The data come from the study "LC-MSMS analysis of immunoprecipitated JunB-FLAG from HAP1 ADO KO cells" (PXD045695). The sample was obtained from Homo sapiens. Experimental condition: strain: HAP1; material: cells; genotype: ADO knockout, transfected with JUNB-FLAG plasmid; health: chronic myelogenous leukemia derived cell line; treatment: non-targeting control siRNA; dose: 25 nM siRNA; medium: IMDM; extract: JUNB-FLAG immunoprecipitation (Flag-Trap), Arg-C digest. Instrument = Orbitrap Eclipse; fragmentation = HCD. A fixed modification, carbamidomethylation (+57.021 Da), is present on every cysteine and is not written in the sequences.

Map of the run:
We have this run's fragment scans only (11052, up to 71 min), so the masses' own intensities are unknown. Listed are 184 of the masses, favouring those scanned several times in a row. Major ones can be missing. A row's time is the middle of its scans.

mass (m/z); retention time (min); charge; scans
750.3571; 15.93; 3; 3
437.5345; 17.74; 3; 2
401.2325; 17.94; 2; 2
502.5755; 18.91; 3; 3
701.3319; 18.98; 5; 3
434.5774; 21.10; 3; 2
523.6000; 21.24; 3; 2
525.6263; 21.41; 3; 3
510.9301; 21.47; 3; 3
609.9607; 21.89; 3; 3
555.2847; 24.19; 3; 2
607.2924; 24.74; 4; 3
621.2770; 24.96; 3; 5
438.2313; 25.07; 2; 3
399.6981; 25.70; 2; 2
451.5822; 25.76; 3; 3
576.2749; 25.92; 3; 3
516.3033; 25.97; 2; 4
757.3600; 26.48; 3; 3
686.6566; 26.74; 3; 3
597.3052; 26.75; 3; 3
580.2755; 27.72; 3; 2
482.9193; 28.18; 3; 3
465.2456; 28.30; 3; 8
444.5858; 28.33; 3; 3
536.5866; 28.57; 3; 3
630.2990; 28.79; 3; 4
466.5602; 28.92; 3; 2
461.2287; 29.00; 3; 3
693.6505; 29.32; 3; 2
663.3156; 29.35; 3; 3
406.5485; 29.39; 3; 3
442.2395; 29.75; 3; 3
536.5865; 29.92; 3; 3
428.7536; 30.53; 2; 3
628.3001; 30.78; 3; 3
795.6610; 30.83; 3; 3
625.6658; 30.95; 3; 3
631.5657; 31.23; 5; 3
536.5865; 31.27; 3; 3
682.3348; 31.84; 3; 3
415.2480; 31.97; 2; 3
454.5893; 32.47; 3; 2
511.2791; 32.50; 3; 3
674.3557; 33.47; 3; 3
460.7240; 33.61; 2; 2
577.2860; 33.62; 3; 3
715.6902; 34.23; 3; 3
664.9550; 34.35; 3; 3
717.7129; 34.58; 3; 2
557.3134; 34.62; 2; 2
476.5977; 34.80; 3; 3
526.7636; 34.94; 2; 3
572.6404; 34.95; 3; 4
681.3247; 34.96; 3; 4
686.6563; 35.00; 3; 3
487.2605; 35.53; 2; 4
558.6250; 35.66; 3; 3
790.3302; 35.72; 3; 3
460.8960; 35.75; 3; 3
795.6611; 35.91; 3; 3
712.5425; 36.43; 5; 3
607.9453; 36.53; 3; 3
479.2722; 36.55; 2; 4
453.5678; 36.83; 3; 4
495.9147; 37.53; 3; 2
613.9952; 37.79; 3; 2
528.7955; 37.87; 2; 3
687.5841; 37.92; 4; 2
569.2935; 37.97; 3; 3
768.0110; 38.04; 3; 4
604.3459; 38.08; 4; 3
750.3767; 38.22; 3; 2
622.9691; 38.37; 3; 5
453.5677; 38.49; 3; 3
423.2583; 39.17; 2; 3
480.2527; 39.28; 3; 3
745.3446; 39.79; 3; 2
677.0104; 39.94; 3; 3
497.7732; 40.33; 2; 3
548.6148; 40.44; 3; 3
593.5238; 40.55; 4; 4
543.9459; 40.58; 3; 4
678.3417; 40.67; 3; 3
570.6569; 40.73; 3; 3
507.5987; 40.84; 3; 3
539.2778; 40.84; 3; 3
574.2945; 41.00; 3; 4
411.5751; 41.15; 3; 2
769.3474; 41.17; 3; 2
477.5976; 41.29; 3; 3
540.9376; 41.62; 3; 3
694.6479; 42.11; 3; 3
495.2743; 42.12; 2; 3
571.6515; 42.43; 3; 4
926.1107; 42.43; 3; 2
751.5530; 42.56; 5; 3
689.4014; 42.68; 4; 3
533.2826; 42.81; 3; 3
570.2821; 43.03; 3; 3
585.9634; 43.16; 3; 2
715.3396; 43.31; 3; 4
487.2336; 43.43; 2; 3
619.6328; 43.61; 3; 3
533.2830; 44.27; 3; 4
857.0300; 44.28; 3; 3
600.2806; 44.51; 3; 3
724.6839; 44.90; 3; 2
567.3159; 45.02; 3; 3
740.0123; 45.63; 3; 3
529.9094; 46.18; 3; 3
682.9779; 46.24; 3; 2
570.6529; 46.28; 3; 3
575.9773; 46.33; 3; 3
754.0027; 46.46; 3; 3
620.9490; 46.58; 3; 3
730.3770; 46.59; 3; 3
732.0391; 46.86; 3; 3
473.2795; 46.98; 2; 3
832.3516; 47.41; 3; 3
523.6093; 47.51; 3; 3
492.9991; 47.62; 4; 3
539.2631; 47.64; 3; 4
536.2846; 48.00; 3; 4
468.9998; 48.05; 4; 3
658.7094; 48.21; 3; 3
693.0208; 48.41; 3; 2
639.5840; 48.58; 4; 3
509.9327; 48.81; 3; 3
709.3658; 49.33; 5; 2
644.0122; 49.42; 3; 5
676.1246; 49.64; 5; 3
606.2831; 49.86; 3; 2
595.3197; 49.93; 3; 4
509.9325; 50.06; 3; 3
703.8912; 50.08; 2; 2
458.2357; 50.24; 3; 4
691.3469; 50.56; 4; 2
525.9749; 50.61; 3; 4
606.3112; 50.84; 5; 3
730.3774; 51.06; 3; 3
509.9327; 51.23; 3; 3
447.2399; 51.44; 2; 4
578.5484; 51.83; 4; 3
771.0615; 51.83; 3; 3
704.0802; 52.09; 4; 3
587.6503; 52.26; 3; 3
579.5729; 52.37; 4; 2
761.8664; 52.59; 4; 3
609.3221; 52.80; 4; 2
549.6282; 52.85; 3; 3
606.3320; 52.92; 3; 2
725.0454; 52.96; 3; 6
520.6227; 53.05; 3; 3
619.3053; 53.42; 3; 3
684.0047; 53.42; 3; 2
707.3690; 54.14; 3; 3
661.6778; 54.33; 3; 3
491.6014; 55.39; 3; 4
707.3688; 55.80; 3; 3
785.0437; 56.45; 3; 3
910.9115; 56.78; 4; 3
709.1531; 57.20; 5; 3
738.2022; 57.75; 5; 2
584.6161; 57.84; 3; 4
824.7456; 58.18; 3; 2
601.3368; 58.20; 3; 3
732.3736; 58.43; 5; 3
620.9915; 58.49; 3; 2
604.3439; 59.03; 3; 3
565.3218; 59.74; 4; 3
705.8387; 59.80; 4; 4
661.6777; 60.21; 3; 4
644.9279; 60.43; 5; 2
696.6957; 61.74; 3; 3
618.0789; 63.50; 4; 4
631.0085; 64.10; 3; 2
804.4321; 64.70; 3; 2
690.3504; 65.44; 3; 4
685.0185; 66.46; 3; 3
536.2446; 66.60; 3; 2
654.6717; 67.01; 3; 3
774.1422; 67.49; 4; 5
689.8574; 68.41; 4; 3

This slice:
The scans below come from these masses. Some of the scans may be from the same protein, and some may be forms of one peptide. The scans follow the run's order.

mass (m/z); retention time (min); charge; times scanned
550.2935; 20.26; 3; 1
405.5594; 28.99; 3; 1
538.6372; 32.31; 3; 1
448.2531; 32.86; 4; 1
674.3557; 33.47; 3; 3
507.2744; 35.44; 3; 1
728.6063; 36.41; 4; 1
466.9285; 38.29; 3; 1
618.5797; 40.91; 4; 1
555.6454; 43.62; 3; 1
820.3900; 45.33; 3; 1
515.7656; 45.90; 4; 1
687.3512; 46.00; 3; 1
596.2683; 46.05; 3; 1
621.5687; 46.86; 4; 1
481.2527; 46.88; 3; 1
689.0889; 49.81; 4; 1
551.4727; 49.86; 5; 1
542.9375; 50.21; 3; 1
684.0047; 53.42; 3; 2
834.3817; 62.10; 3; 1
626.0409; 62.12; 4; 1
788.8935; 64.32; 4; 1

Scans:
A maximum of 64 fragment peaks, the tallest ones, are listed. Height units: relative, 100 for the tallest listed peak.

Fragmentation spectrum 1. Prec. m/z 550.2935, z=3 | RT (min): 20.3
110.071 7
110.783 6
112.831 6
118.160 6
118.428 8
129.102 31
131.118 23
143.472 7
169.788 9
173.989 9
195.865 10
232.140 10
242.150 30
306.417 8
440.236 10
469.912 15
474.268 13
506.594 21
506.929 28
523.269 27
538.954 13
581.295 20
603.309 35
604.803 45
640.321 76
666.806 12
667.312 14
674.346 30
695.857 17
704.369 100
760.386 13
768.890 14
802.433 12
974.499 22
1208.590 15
Assigned peaks: 232.140 = y2 +GR | 474.268 = y4 +EI | 603.309 = y5 +E | 674.346 = y6 +A | 802.433 = y7 +K | 974.499 = y9 +GD | 523.269 = y10(2+) +A | 1208.590 = y11 +Y | 604.803 = y11(2+) | 640.321 = y12(2+) +A | 704.369 = y13(2+) +K | 469.912 = y13(3+) | 242.150 = b2 +LQ | 695.857 = y13-17(2+)
Putative peptide: LQKAYAGDKAEEIGR
Confidence in the match: 99%
Other possibilities: none found

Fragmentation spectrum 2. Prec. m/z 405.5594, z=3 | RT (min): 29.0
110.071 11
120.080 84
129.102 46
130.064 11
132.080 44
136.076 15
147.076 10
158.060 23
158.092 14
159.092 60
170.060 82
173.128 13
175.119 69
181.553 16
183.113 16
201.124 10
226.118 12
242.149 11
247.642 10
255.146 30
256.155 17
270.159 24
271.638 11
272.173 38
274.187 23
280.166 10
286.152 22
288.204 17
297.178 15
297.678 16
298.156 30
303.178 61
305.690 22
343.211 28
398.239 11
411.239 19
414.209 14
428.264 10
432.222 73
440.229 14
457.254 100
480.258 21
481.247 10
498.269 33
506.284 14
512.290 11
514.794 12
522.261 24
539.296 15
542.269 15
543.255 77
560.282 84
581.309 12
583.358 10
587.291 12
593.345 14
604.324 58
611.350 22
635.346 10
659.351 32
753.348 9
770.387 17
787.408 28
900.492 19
Assigned peaks: 175.119 = y1 +R | 303.178 = y2 +Q | 432.222 = y3 +E | 560.282 = y4 +Q | 659.351 = y5 +V | 787.408 = y6 +Q | 900.492 = y7 +L | 514.794 = y8(2+) +K | 158.092 = b2(2+) +WK | 428.264 = b3 +L | 286.152 = y2-17 | 414.209 = y3-18 | 542.269 = y4-18 | 543.255 = y4-17 | 271.638 = y4-18(2+) | 770.387 = y6-17 | 506.284 = y8-17(2+) | 298.156 = b2-17 | 411.239 = b3-17 | 539.296 = b4-17 | 242.149 = int LQ | 159.092 = immonium W
Putative peptide: WKLQVQEQR
Confidence in the match: 99%
Other possibilities: none found

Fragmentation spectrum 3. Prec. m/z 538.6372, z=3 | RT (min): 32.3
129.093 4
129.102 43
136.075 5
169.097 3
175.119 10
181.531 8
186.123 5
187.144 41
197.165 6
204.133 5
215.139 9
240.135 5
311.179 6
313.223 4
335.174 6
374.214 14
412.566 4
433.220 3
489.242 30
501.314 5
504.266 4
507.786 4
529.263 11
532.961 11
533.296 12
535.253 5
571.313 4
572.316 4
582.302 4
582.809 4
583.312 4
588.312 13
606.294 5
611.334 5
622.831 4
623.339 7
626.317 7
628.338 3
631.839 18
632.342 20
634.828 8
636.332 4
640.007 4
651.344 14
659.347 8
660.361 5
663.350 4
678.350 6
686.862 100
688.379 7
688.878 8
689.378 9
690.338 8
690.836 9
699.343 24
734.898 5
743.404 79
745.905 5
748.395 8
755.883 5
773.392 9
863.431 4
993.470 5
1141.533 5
Assigned peaks: 175.119 = y1 +R | 501.314 = y5 | 507.786 = y9(2+) | 622.831 = y11(2+) +TE | 651.344 = y12(2+) +G | 686.862 = y13(2+) +A | 743.404 = y14(2+) +L | 313.223 = b3 +KLA | 678.350 = y13-17(2+) | 583.312 = b6-17 | 532.961 = precursor-17(3+) | 533.296 = precursor-17(3+) iso1
Putative peptide: KLAGTERDLEAIAAR
Confidence in the match: 99%
Other possibilities: none found

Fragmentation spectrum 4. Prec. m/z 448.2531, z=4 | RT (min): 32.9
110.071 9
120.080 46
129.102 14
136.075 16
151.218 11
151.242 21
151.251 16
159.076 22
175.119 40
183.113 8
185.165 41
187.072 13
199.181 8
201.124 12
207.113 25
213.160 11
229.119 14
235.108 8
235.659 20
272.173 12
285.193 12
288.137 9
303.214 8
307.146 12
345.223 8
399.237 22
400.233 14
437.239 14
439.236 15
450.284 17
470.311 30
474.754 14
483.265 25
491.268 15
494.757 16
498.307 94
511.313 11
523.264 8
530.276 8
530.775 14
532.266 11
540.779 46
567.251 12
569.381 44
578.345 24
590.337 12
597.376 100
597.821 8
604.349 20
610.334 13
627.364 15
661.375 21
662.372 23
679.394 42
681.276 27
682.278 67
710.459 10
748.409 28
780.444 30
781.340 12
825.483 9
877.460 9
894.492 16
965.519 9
Assigned peaks: 175.119 = y1 +R | 303.214 = y2 +K | 450.284 = y3 +F | 578.345 = y4 +Q | 679.394 = y5 +T | 780.444 = y6 +T | 894.492 = y7 +N | 965.519 = y8 +A | 483.265 = y8(2+) | 540.779 = y9(2+) +D | 399.237 = b3 +LRE | 498.307 = b4 +V | 597.376 = b5 +V | 710.459 = b6 +L | 825.483 = b7 +D | 661.375 = y5-18 | 662.372 = y5-17 | 877.460 = y7-17 | 439.236 = y7-17(2+) | 474.754 = y8-17(2+) | 532.266 = y9-17(2+) | 470.311 = a4 | 569.381 = a5 | 159.076 = int DA-28 | 185.165 = int VL-28 | 187.072 = int DA | 201.124 = int EV-28 | 213.160 = int VL | 229.119 = int EV | 120.080 = immonium F
Putative peptide: LREVVLDANTTQFKR
Confidence in the match: 99%
Other possibilities: none found

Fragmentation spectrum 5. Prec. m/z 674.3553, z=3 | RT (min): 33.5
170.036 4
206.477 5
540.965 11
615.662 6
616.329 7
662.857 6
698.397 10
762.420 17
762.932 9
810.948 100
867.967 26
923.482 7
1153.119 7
Assigned peaks: 698.397 = y12(2+) | 762.420 = y14(2+) +GA | 810.948 = y15(2+) +P | 867.967 = y16(2+) +N | 923.482 = y17-17(2+)
Putative peptide: ASQNPGAAQPRDVALLQER
Confidence in the match: 60%
Other possibilities: none found

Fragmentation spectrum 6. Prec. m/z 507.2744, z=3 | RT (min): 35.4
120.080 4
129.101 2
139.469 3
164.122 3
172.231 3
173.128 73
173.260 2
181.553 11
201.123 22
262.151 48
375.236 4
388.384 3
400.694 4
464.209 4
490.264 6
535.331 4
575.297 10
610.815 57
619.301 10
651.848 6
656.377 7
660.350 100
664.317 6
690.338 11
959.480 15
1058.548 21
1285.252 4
Assigned peaks: 262.151 = y2 +SR | 464.209 = y4 +SD | 575.297 = y10(2+) | 610.815 = y11(2+) +A | 660.350 = y12(2+) +V | 201.123 = b2 +SL | 173.128 = a2
Putative peptide: SLVATRIDSISDSR
Confidence in the match: 90%
Other possibilities: none found
Likely also present: HKWNDFAEDSLR, 3+, precursor 506.58. Ions: 375.236 = y3 | 490.264 = y4 | 619.301 = y5 | 690.338 = y6

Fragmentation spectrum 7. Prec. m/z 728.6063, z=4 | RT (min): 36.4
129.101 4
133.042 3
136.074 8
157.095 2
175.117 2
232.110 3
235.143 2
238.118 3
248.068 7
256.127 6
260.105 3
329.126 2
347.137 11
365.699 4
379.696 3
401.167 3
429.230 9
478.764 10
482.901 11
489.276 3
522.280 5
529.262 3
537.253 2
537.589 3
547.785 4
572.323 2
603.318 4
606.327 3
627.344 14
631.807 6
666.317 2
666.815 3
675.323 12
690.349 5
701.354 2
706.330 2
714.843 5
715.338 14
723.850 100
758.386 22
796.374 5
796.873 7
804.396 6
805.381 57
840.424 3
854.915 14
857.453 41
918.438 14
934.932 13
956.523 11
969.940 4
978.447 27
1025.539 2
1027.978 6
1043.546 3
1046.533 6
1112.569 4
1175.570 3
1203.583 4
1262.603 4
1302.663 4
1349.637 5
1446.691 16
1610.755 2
Assigned peaks: 175.117 = y1 +R | 489.276 = y4 +SLN | 603.318 = y5 +N | 690.349 = y6 +S | 804.396 = y7 +N | 918.438 = y8 +N | 1046.533 = y9 +K | 1175.570 = y10 +E | 1262.603 = y11 +S | 631.807 = y11(2+) | 1349.637 = y12 +S | 675.323 = y12(2+) | 1446.691 = y13 +P | 723.850 = y13(2+) | 482.901 = y13(3+) | 805.381 = y14(2+) +Y | 537.253 = y14(3+) | 854.915 = y15(2+) +V | 934.932 = y16(2+) +C | 978.447 = y17(2+) +S | 1027.978 = y18(2+) +V | 157.095 = b2 +GV | 627.344 = b6 | 758.386 = b7 +M | 379.696 = b7(2+) | 857.453 = b8 +V | 429.230 = b8(2+) | 956.523 = b9 +V | 478.764 = b9(2+) | 1043.546 = b10 +S | 522.280 = b10(2+) | 1203.583 = b11 +C | 1302.663 = b12 +V | 666.317 = y12-18(2+) | 666.815 = y12-17(2+) | 714.843 = y13-18(2+) | 715.338 = y13-17(2+) | 796.374 = y14-18(2+) | 796.873 = y14-17(2+) | 969.940 = y17-17(2+) | 256.127 = b5-17(2+) | 840.424 = b8-17 | 1025.539 = b10-18 | 129.101 = a2 | 232.110 = int CV-28 | 248.068 = int SC | 260.105 = int CV | 329.126 = int VSC-18 | 347.137 = int VSC | 401.167 = int PSSE | 529.262 = int PSSEK | 133.042 = immonium C(cam) | 136.074 = immonium Y | 537.589 = y14(3+) iso1
Putative peptide: GVEKNVMVVSCVYPSSEKNNSNSLNR
Confidence in the match: 99%
Other possibilities: none found

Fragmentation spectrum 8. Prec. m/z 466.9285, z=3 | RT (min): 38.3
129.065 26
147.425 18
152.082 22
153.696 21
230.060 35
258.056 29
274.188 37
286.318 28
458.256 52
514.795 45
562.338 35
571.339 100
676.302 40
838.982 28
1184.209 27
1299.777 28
Assigned peaks: 274.188 = y2 +VR | 458.256 = y7(2+) | 514.795 = y8(2+) +I | 571.339 = y9(2+) +L | 562.338 = y9-18(2+)
Putative peptide: EQLIRNLEEVR
Confidence in the match: 90%
Other possibilities: none found

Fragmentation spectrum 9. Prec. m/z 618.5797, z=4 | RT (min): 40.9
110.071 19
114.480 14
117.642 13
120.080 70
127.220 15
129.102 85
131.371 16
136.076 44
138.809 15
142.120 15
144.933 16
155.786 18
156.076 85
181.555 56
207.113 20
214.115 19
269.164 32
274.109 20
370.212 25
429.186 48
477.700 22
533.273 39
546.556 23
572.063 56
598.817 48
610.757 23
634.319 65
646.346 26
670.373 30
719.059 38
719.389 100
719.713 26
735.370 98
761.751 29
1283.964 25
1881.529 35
Assigned peaks: 598.817 = y11(2+) | 646.346 = y17(3+) | 719.059 = y19(3+) +FA | 761.751 = y20(3+) +K | 735.370 = b13(2+) | 110.071 = immonium H | 120.080 = immonium F
Putative peptide: GMKFAEEQLLKHGWTQGKGLGR
Confidence in the match: 40%
Other possibilities: none found

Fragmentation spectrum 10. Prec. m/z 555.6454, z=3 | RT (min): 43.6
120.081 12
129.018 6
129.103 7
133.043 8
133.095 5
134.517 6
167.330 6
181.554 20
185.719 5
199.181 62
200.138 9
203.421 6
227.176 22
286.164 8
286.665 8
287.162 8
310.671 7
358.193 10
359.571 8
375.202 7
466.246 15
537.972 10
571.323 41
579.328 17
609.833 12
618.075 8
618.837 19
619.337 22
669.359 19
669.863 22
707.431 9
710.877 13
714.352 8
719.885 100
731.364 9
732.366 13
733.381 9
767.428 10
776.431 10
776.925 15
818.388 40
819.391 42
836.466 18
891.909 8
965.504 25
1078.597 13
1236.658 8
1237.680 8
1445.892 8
Assigned peaks: 466.246 = y3 +YQR | 579.328 = y4 +I | 707.431 = y5 +K | 836.466 = y6 +E | 965.504 = y7 +E | 1078.597 = y8 +I | 1236.658 = y10 +GT | 618.837 = y10(2+) | 669.359 = y11(2+) +T | 719.885 = y12(2+) +T | 776.431 = y13(2+) +L | 227.176 = b2 +LL | 609.833 = y10-18(2+) | 710.877 = y12-18(2+) | 767.428 = y13-18(2+) | 199.181 = a2 | 619.337 = y10(2+) iso1 | 669.863 = y11(2+) iso1
Putative peptide: LLTTGTIEEKIYQR
Confidence in the match: 99%
Other possibilities: none found

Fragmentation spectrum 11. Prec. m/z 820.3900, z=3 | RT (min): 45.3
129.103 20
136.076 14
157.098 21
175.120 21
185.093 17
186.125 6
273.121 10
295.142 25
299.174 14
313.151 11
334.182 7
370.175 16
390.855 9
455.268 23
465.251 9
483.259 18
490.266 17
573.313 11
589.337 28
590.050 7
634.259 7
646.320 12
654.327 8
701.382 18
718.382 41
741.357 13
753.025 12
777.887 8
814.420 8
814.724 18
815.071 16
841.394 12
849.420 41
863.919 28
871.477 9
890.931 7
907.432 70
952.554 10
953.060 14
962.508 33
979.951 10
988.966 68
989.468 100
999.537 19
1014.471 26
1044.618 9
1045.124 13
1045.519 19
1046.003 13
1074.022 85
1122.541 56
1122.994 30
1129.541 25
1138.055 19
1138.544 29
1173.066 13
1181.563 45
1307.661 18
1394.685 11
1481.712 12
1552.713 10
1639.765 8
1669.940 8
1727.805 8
Assigned peaks: 175.120 = y1 +R | 490.266 = y4 +TVD | 589.337 = y5 +V | 718.382 = y6 +E | 849.420 = y7 +M | 962.508 = y8 +L | 1122.541 = y9 +C | 1307.661 = y11 +GK | 654.327 = y11(2+) | 1394.685 = y12 +S | 1481.712 = y13 +S | 741.357 = y13(2+) | 1639.765 = y15 +SA | 863.919 = y16(2+) +S | 988.966 = y18(2+) +YS | 1045.519 = y19(2+) +L | 1074.022 = y20(2+) +G | 1138.055 = y21(2+) +Q | 1181.563 = y22(2+) +S | 185.093 = b2 +PS | 313.151 = b3 +Q | 370.175 = b4 +G | 483.259 = b5 +L | 646.320 = b6 +Y | 907.432 = b9 +SSS | 273.121 = y2-17 | 979.951 = y18-18(2+) | 1129.541 = y21-17(2+) | 1173.066 = y22-17(2+) | 295.142 = b3-18 | 465.251 = b5-18 | 157.098 = a2 | 455.268 = a5 | 814.724 = precursor-17(3+) | 186.125 = int GK | 299.174 = int QGL | 136.076 = immonium Y | 989.468 = y18(2+) iso1
Putative peptide: PSQGLYSSSASSGKCLMEVTVDR
Confidence in the match: 99%
Other possibilities: none found

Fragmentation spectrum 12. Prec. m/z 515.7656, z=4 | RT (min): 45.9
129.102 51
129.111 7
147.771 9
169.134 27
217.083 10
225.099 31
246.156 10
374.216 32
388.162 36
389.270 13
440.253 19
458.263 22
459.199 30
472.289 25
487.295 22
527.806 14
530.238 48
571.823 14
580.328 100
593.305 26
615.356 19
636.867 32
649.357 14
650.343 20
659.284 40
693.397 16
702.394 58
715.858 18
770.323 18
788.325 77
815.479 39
Assigned peaks: 246.156 = y2 +AR | 374.216 = y3 +Q | 487.295 = y4 +L | 615.356 = y5 +Q | 702.394 = y6 +S | 815.479 = y7 +L | 472.289 = y8(2+) +K | 580.328 = y10(2+) +SE | 636.867 = y11(2+) +I | 225.099 = b2 +SH | 388.162 = b3 +Y | 459.199 = b4 +A | 530.238 = b5 +A | 659.284 = b6 +E | 788.325 = b7 +E | 527.806 = y9-18(2+) | 770.323 = b7-18 | 217.083 = int SE | 458.263 = int ISEK
Putative peptide: SHYAAEEISEKLSQLQAR
Confidence in the match: 99%
Other possibilities: none found

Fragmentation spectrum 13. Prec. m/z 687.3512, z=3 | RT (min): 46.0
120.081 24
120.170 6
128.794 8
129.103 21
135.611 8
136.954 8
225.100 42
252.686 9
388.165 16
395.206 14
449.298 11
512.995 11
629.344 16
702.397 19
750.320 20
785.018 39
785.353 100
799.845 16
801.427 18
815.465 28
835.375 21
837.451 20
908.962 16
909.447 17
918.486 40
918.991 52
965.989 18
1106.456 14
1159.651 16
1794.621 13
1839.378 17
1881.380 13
Same neutral mass as scan 12, in a different charge state and at about the same time. Recurring here: that scan's b2, b3 and y6.
Assigned peaks: 702.397 = y6 | 1159.651 = y10 | 801.427 = y14(2+) | 918.486 = y16(2+) +YA | 225.100 = b2 +SH | 388.165 = b3 +Y | 918.991 = y16(2+) iso1
Putative peptide: SHYAAEEISEKLSQLQAR
Confidence in the match: 90%
Other possibilities: none found

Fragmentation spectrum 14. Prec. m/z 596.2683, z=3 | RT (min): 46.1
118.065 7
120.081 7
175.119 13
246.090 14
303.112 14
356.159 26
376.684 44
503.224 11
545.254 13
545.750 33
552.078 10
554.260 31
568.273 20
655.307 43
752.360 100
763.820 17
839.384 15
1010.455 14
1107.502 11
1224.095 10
Assigned peaks: 175.119 = y1 +R | 568.273 = y4 +YTE | 655.307 = y5 +S | 752.360 = y6 +P | 376.684 = y6(2+) | 839.384 = y7 +S | 1010.455 = y9 +GN | 1107.502 = y10 +P | 554.260 = y10(2+) | 246.090 = b2 +MN | 303.112 = b3 +G | 545.254 = y10-18(2+) | 545.750 = y10-17(2+) | 356.159 = int PGNS | 120.081 = immonium F
Putative peptide: MNGVMFPGNSPSYTER
Confidence in the match: 99%
Other possibilities: none found

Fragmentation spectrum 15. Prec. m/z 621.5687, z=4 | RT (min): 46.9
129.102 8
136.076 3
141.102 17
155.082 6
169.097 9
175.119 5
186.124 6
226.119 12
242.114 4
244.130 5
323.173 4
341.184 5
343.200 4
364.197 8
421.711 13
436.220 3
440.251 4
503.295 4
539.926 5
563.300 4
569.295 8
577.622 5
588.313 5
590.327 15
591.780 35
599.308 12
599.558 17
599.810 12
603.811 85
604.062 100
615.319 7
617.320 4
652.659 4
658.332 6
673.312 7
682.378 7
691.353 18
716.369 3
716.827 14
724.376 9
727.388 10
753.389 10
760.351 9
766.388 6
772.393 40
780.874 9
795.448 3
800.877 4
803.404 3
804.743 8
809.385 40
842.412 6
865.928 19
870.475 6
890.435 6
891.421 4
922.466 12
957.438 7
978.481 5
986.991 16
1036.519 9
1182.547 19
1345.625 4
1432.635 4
Assigned peaks: 175.119 = y1 +R | 503.295 = y4 +NLT | 590.327 = y5 +S | 727.388 = y6 +H | 364.197 = y6(2+) | 842.412 = y7 +D | 421.711 = y7(2+) | 957.438 = y8 +D | 1182.547 = y10 +PQ | 591.780 = y10(2+) | 1345.625 = y11 +Y | 673.312 = y11(2+) | 1432.635 = y12 +S | 716.827 = y12(2+) | 780.874 = y13(2+) +K | 809.385 = y14(2+) +G | 539.926 = y14(3+) | 865.928 = y15(2+) +L | 577.622 = y15(3+) | 922.466 = y16(2+) +L | 615.319 = y16(3+) | 986.991 = y17(2+) +E | 658.332 = y17(3+) | 1036.519 = y18(2+) +V | 691.353 = y18(3+) | 724.376 = y19(3+) +V | 753.389 = y20(3+) +S | 772.393 = y21(3+) +G | 804.743 = y22(3+) +P | 603.811 = y22(4+) | 169.097 = b2 +AP | 226.119 = b3 +G | 186.124 = y3-18(2+) | 800.877 = y14-17(2+) | 978.481 = y17-17(2+) | 141.102 = a2 | 155.082 = int PG | 242.114 = int PGS | 244.130 = int GSV | 341.184 = int PGSV | 343.200 = int GSVV | 436.220 = int GKSY | 440.251 = int PGSVV | 569.295 = int PGSVVE | 136.076 = immonium Y | 604.062 = y22(4+) iso1
Putative peptide: APGSVVELLGKSYPQDDHSNLTR
Confidence in the match: 99%
Other possibilities: none found

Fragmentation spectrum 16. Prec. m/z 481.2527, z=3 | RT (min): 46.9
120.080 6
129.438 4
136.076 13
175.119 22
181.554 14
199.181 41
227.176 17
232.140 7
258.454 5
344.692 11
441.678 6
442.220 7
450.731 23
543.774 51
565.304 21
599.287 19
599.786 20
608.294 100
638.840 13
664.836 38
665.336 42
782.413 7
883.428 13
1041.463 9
Assigned peaks: 175.119 = y1 +R | 344.692 = y5(2+) | 450.731 = y7(2+) +PD | 543.774 = y8(2+) +W | 608.294 = y9(2+) +E | 664.836 = y10(2+) +L | 227.176 = b2 +LL | 883.428 = y7-17 | 442.220 = y7-17(2+) | 599.287 = y9-18(2+) | 599.786 = y9-17(2+) | 199.181 = a2 | 665.336 = y10(2+) iso1
Putative peptide: LLEWPDRELDR
Confidence in the match: 99%
Other possibilities: none found

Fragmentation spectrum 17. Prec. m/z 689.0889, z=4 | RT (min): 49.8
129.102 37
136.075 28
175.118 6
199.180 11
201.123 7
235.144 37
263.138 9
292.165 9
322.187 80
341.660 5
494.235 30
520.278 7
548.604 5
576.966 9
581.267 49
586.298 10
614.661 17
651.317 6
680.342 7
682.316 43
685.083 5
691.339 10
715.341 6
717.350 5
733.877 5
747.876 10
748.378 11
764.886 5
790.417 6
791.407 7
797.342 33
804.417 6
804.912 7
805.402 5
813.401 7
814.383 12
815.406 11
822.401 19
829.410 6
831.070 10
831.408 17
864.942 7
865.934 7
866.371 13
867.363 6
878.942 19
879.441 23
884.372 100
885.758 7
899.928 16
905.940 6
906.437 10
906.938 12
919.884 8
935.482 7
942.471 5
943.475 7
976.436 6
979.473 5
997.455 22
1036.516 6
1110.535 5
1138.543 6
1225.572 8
Assigned peaks: 175.118 = y1 +R | 322.187 = y2 +F | 494.235 = y4 +GD | 581.267 = y5 +S | 682.316 = y6 +T | 341.660 = y6(2+) | 797.342 = y7 +D | 884.372 = y8 +S | 997.455 = y9 +I | 1110.535 = y10 +I | 1225.572 = y11 +D | 906.437 = y16(2+) | 831.070 = y21(3+) | 263.138 = b2 +VY | 520.278 = b4 +KE | 651.317 = b5 +M | 814.383 = b6 +Y | 942.471 = b7 +K | 764.886 = b12(2+) | 822.401 = b13(2+) +D | 548.604 = b13(3+) | 878.942 = b14(2+) +I | 586.298 = b14(3+) | 935.482 = b15(2+) +I | 1036.516 = b17(2+) +SD | 691.339 = b17(3+) | 866.371 = y8-18 | 813.401 = b13-18(2+) | 235.144 = a2 | 201.123 = int IS | 292.165 = int YK | 136.075 = immonium Y | 831.408 = y21(3+) iso1 | 879.441 = b14(2+) iso1 | 906.938 = y16(2+) iso1
Putative peptide: VYKEMYKTDLEKDIISDTSGDFR
Confidence in the match: 99%
Other possibilities: none found

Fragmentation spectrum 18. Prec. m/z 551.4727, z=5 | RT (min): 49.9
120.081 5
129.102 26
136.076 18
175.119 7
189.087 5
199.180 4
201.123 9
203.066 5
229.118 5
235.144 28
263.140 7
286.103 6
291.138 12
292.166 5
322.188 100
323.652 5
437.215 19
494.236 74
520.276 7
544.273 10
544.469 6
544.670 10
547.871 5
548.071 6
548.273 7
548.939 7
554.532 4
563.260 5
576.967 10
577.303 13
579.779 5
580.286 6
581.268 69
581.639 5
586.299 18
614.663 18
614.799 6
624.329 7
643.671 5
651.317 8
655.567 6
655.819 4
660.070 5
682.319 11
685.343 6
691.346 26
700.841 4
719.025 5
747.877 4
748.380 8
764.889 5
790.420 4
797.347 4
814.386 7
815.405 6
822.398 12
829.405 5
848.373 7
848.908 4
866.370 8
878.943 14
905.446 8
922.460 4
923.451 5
Same neutral mass as scan 17, in a different charge state and at about the same time. Recurring here: scan 17's b14(3+), b17(3+), y1, y2, y4, y5, y6 and y7.
Assigned peaks: 175.119 = y1 +R | 322.188 = y2 +F | 437.215 = y3 +D | 494.236 = y4 +G | 581.268 = y5 +S | 291.138 = y5(2+) | 682.319 = y6 +T | 797.347 = y7 +D | 263.140 = b2 +VY | 520.276 = b4 +KE | 651.317 = b5 +M | 814.386 = b6 +Y | 579.779 = b9(2+) +KTD | 700.841 = b11(2+) +LE | 764.889 = b12(2+) +K | 822.398 = b13(2+) +D | 878.943 = b14(2+) +I | 586.299 = b14(3+) | 691.346 = b17(3+) +ISD | 563.260 = y5-18 | 866.370 = y8-18 | 235.144 = a2 | 547.871 = precursor-18(5+) | 548.071 = precursor-17(5+) | 189.087 = int TS | 201.123 = int IS | 203.066 = int SD | 229.118 = int DL | 292.166 = int YK | 120.081 = immonium F | 136.076 = immonium Y | 548.273 = precursor-17(5+) iso1 | 580.286 = b9(2+) iso1
Putative peptide: VYKEMYKTDLEKDIISDTSGDFR
Confidence in the match: 99%
Other possibilities: none found

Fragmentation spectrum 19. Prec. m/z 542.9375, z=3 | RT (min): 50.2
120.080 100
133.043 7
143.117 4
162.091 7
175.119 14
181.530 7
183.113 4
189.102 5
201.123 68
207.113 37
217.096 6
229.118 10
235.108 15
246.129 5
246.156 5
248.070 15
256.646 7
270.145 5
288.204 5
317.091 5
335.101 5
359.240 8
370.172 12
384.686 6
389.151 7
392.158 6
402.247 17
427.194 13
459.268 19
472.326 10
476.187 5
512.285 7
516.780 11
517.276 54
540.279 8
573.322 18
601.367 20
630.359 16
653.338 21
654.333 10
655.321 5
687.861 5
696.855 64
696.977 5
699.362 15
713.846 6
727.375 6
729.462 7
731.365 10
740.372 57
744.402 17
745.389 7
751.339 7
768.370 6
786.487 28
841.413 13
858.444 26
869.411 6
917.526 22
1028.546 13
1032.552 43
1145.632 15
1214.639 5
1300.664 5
Assigned peaks: 175.119 = y1 +R | 246.156 = y2 +A | 359.240 = y3 +L | 472.326 = y4 +L | 601.367 = y5 +E | 729.462 = y6 +K | 786.487 = y7 +G | 917.526 = y8 +M | 459.268 = y8(2+) | 1032.552 = y9 +D | 516.780 = y9(2+) | 1145.632 = y10 +I | 573.322 = y10(2+) | 653.338 = y11(2+) +C | 696.855 = y12(2+) +S | 740.372 = y13(2+) +S | 235.108 = b2 +FS | 731.365 = y13-18(2+) | 217.096 = b2-18 | 207.113 = a2 | 201.123 = int ID-28 | 229.118 = int ID | 248.070 = int SC | 317.091 = int SSC-18 | 335.101 = int SSC | 389.151 = int CID | 120.080 = immonium F | 133.043 = immonium C(cam)
Putative peptide: FSSCIDMGKELLAR
Confidence in the match: 99%
Other possibilities: none found

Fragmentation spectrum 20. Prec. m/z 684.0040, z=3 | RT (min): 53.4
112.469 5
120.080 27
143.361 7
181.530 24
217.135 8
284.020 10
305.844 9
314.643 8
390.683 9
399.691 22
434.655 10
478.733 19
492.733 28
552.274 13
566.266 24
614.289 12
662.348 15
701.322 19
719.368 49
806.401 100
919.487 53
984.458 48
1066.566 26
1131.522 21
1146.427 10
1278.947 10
Assigned peaks: 662.348 = y6 | 719.368 = y7 +G | 806.401 = y8 +S | 919.487 = y9 +L | 614.289 = b6 | 701.322 = b7 +S | 399.691 = b8(2+) +P | 984.458 = b9 +W | 492.733 = b9(2+) | 1131.522 = b10 +F | 566.266 = b10(2+) | 390.683 = b8-18(2+) | 120.080 = immonium F
Putative peptide: PGRTSDSPWFLSGSETLGR
Confidence in the match: 90%
Other possibilities: none found

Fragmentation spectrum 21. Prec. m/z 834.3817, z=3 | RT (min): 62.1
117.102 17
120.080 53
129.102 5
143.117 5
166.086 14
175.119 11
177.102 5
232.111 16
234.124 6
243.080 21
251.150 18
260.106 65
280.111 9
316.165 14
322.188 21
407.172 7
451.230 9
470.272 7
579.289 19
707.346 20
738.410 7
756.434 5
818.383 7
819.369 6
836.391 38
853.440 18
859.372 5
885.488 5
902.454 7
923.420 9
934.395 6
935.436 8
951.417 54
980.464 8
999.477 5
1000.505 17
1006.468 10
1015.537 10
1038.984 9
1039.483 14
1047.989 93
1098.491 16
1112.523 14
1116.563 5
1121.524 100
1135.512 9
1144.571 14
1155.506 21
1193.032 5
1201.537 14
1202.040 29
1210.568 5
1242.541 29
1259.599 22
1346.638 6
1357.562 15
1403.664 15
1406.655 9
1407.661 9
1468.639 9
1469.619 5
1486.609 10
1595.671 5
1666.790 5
Assigned peaks: 175.119 = y1 +R | 322.188 = y2 +F | 451.230 = y3 +E | 579.289 = y4 +Q | 707.346 = y5 +Q | 836.391 = y6 +E | 951.417 = y7 +D | 1098.491 = y8 +F | 1155.506 = y9 +G | 1242.541 = y10 +S | 1357.562 = y11 +D | 1486.609 = y12 +E | 1047.989 = y17(2+) | 1121.524 = y18(2+) +F | 1201.537 = y19(2+) +C | 260.106 = b2 +VC | 407.172 = b3 +F | 902.454 = b7 | 1015.537 = b8 +L | 1144.571 = b9 +E | 1259.599 = b10 +D | 1346.638 = b11 +S | 1403.664 = b12 +G | 818.383 = y6-18 | 819.369 = y6-17 | 934.395 = y7-17 | 1038.984 = y17-18(2+) | 1039.483 = y17-17(2+) | 1112.523 = y18-18(2+) | 1193.032 = y19-17(2+) | 232.111 = a2 | 738.410 = int PERILE | 120.080 = immonium F | 1202.040 = y19(2+) iso1
Putative peptide: VCFPERILEDSGFDEQQEFR
Confidence in the match: 99%
Other possibilities: none found

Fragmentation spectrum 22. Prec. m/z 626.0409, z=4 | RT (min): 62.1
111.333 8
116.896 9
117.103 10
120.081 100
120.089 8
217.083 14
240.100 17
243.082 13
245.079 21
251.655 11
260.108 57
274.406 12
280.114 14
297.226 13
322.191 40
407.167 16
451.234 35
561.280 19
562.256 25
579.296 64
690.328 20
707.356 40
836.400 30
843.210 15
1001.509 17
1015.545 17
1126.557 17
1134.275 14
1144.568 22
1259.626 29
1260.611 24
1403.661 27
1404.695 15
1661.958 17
Same neutral mass as scan 21, in a different charge state and at about the same time. Shared peaks include scan 21's b8, b10, b12, y2, y3, y4, y5 and y6.
Assigned peaks: 322.191 = y2 +FR | 451.234 = y3 +E | 579.296 = y4 +Q | 707.356 = y5 +Q | 836.400 = y6 +E | 260.108 = b2 +VC | 1015.545 = b8 | 1259.626 = b10 +ED | 1403.661 = b12 +SG | 561.280 = y4-18 | 690.328 = y5-17 | 217.083 = int ED-28 | 245.079 = int ED | 120.081 = immonium F
Putative peptide: VCFPERILEDSGFDEQQEFR
Confidence in the match: 99%
Other possibilities: none found

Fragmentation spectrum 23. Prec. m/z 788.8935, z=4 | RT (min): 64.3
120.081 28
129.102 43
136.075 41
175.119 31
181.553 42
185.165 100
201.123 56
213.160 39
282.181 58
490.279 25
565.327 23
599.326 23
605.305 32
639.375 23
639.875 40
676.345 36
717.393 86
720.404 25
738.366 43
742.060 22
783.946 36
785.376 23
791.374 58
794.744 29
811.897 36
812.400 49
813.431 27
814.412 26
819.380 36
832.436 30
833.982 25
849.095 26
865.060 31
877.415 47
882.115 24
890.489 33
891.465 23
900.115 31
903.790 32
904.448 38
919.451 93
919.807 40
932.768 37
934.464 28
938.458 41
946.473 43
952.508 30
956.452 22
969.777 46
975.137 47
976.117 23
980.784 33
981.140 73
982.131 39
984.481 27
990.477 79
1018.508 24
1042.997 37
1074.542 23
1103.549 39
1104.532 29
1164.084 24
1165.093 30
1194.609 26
Assigned peaks: 175.119 = y1 +R | 717.393 = y7 | 832.436 = y8 +D | 1074.542 = y10 +NK | 738.366 = y14(2+) | 811.897 = y15(2+) +F | 877.415 = y16(2+) +M | 1042.997 = y19(2+) +SMI | 1018.508 = y27(3+) | 213.160 = b2 +VL | 814.412 = y8-18 | 990.477 = y18-18(2+) | 185.165 = a2 | 120.081 = immonium F | 812.400 = y15(2+) iso1
Putative peptide: VLQDWNALKSMIMFGSQENKDPLSASSR
Confidence in the match: 90%
Other possibilities: none found

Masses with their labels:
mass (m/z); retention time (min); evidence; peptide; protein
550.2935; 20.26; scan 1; LQKAYAGDKAEEIGR; SPTBN2
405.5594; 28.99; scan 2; WKLQVQEQR; TMEM9 (or a close relative)
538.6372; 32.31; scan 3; KLAGTERDLEAIAAR; SPTBN2
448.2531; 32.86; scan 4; LREVVLDANTTQFKR; PLCB3
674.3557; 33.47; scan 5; ASQNPGAAQPRDVALLQER (uncertain); MAGED1, if the peptide is right
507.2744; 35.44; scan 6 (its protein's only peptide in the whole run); SLVATRIDSISDSR; ZC3H12C (rests on one peptide)
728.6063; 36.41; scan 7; GVEKNVMVVSCVYPSSEKNNSNSLNR; PPP4R2
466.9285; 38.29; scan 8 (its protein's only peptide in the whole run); EQLIRNLEEVR; TCHP (rests on one peptide)
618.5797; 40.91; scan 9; GMKFAEEQLLKHGWTQGKGLGR (only a guess); GPATCH4, if the peptide is right
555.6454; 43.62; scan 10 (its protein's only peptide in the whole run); LLTTGTIEEKIYQR; RAD54B (rests on one peptide)
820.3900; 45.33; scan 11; PSQGLYSSSASSGKCLMEVTVDR; UBR5
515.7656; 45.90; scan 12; SHYAAEEISEKLSQLQAR; SPTBN2
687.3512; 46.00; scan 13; SHYAAEEISEKLSQLQAR; SPTBN2
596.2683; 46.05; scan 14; MNGVMFPGNSPSYTER; PPP4R2
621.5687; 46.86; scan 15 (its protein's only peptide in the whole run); APGSVVELLGKSYPQDDHSNLTR; FARS2 (rests on one peptide)
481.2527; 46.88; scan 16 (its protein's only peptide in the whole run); LLEWPDRELDR; FAM193B (rests on one peptide)
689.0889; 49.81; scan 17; VYKEMYKTDLEKDIISDTSGDFR; ANXA2 (or a close relative)
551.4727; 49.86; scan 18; VYKEMYKTDLEKDIISDTSGDFR; ANXA2 (or a close relative)
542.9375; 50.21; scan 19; FSSCIDMGKELLAR; SPTBN2
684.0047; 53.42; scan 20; PGRTSDSPWFLSGSETLGR; UBR5
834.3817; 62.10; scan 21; VCFPERILEDSGFDEQQEFR; TBC1D4
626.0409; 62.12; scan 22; VCFPERILEDSGFDEQQEFR; TBC1D4
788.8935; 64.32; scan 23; VLQDWNALKSMIMFGSQENKDPLSASSR; UBR5

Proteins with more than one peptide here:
- Scans 1, 3, 12, 13 and 19: 4 peptides of Spectrin beta chain, non-erythrocytic 2 (SPTBN2, O15020). These scans cover residues 1000-1014, 1866-1880 and 1963-1994 of its 2390 residues.
- Scans 7 and 14: 2 peptides of Serine/threonine-protein phosphatase 4 regulatory subunit 2 (PPP4R2, Q9NY27). These scans cover residues 124-165 of its 417 residues.
- Scans 11, 20 and 23: 3 peptides of E3 ubiquitin-protein ligase UBR5 (UBR5, O95071). These scans cover residues 104-122, 1332-1359 and 2070-2092 of its 2799 residues.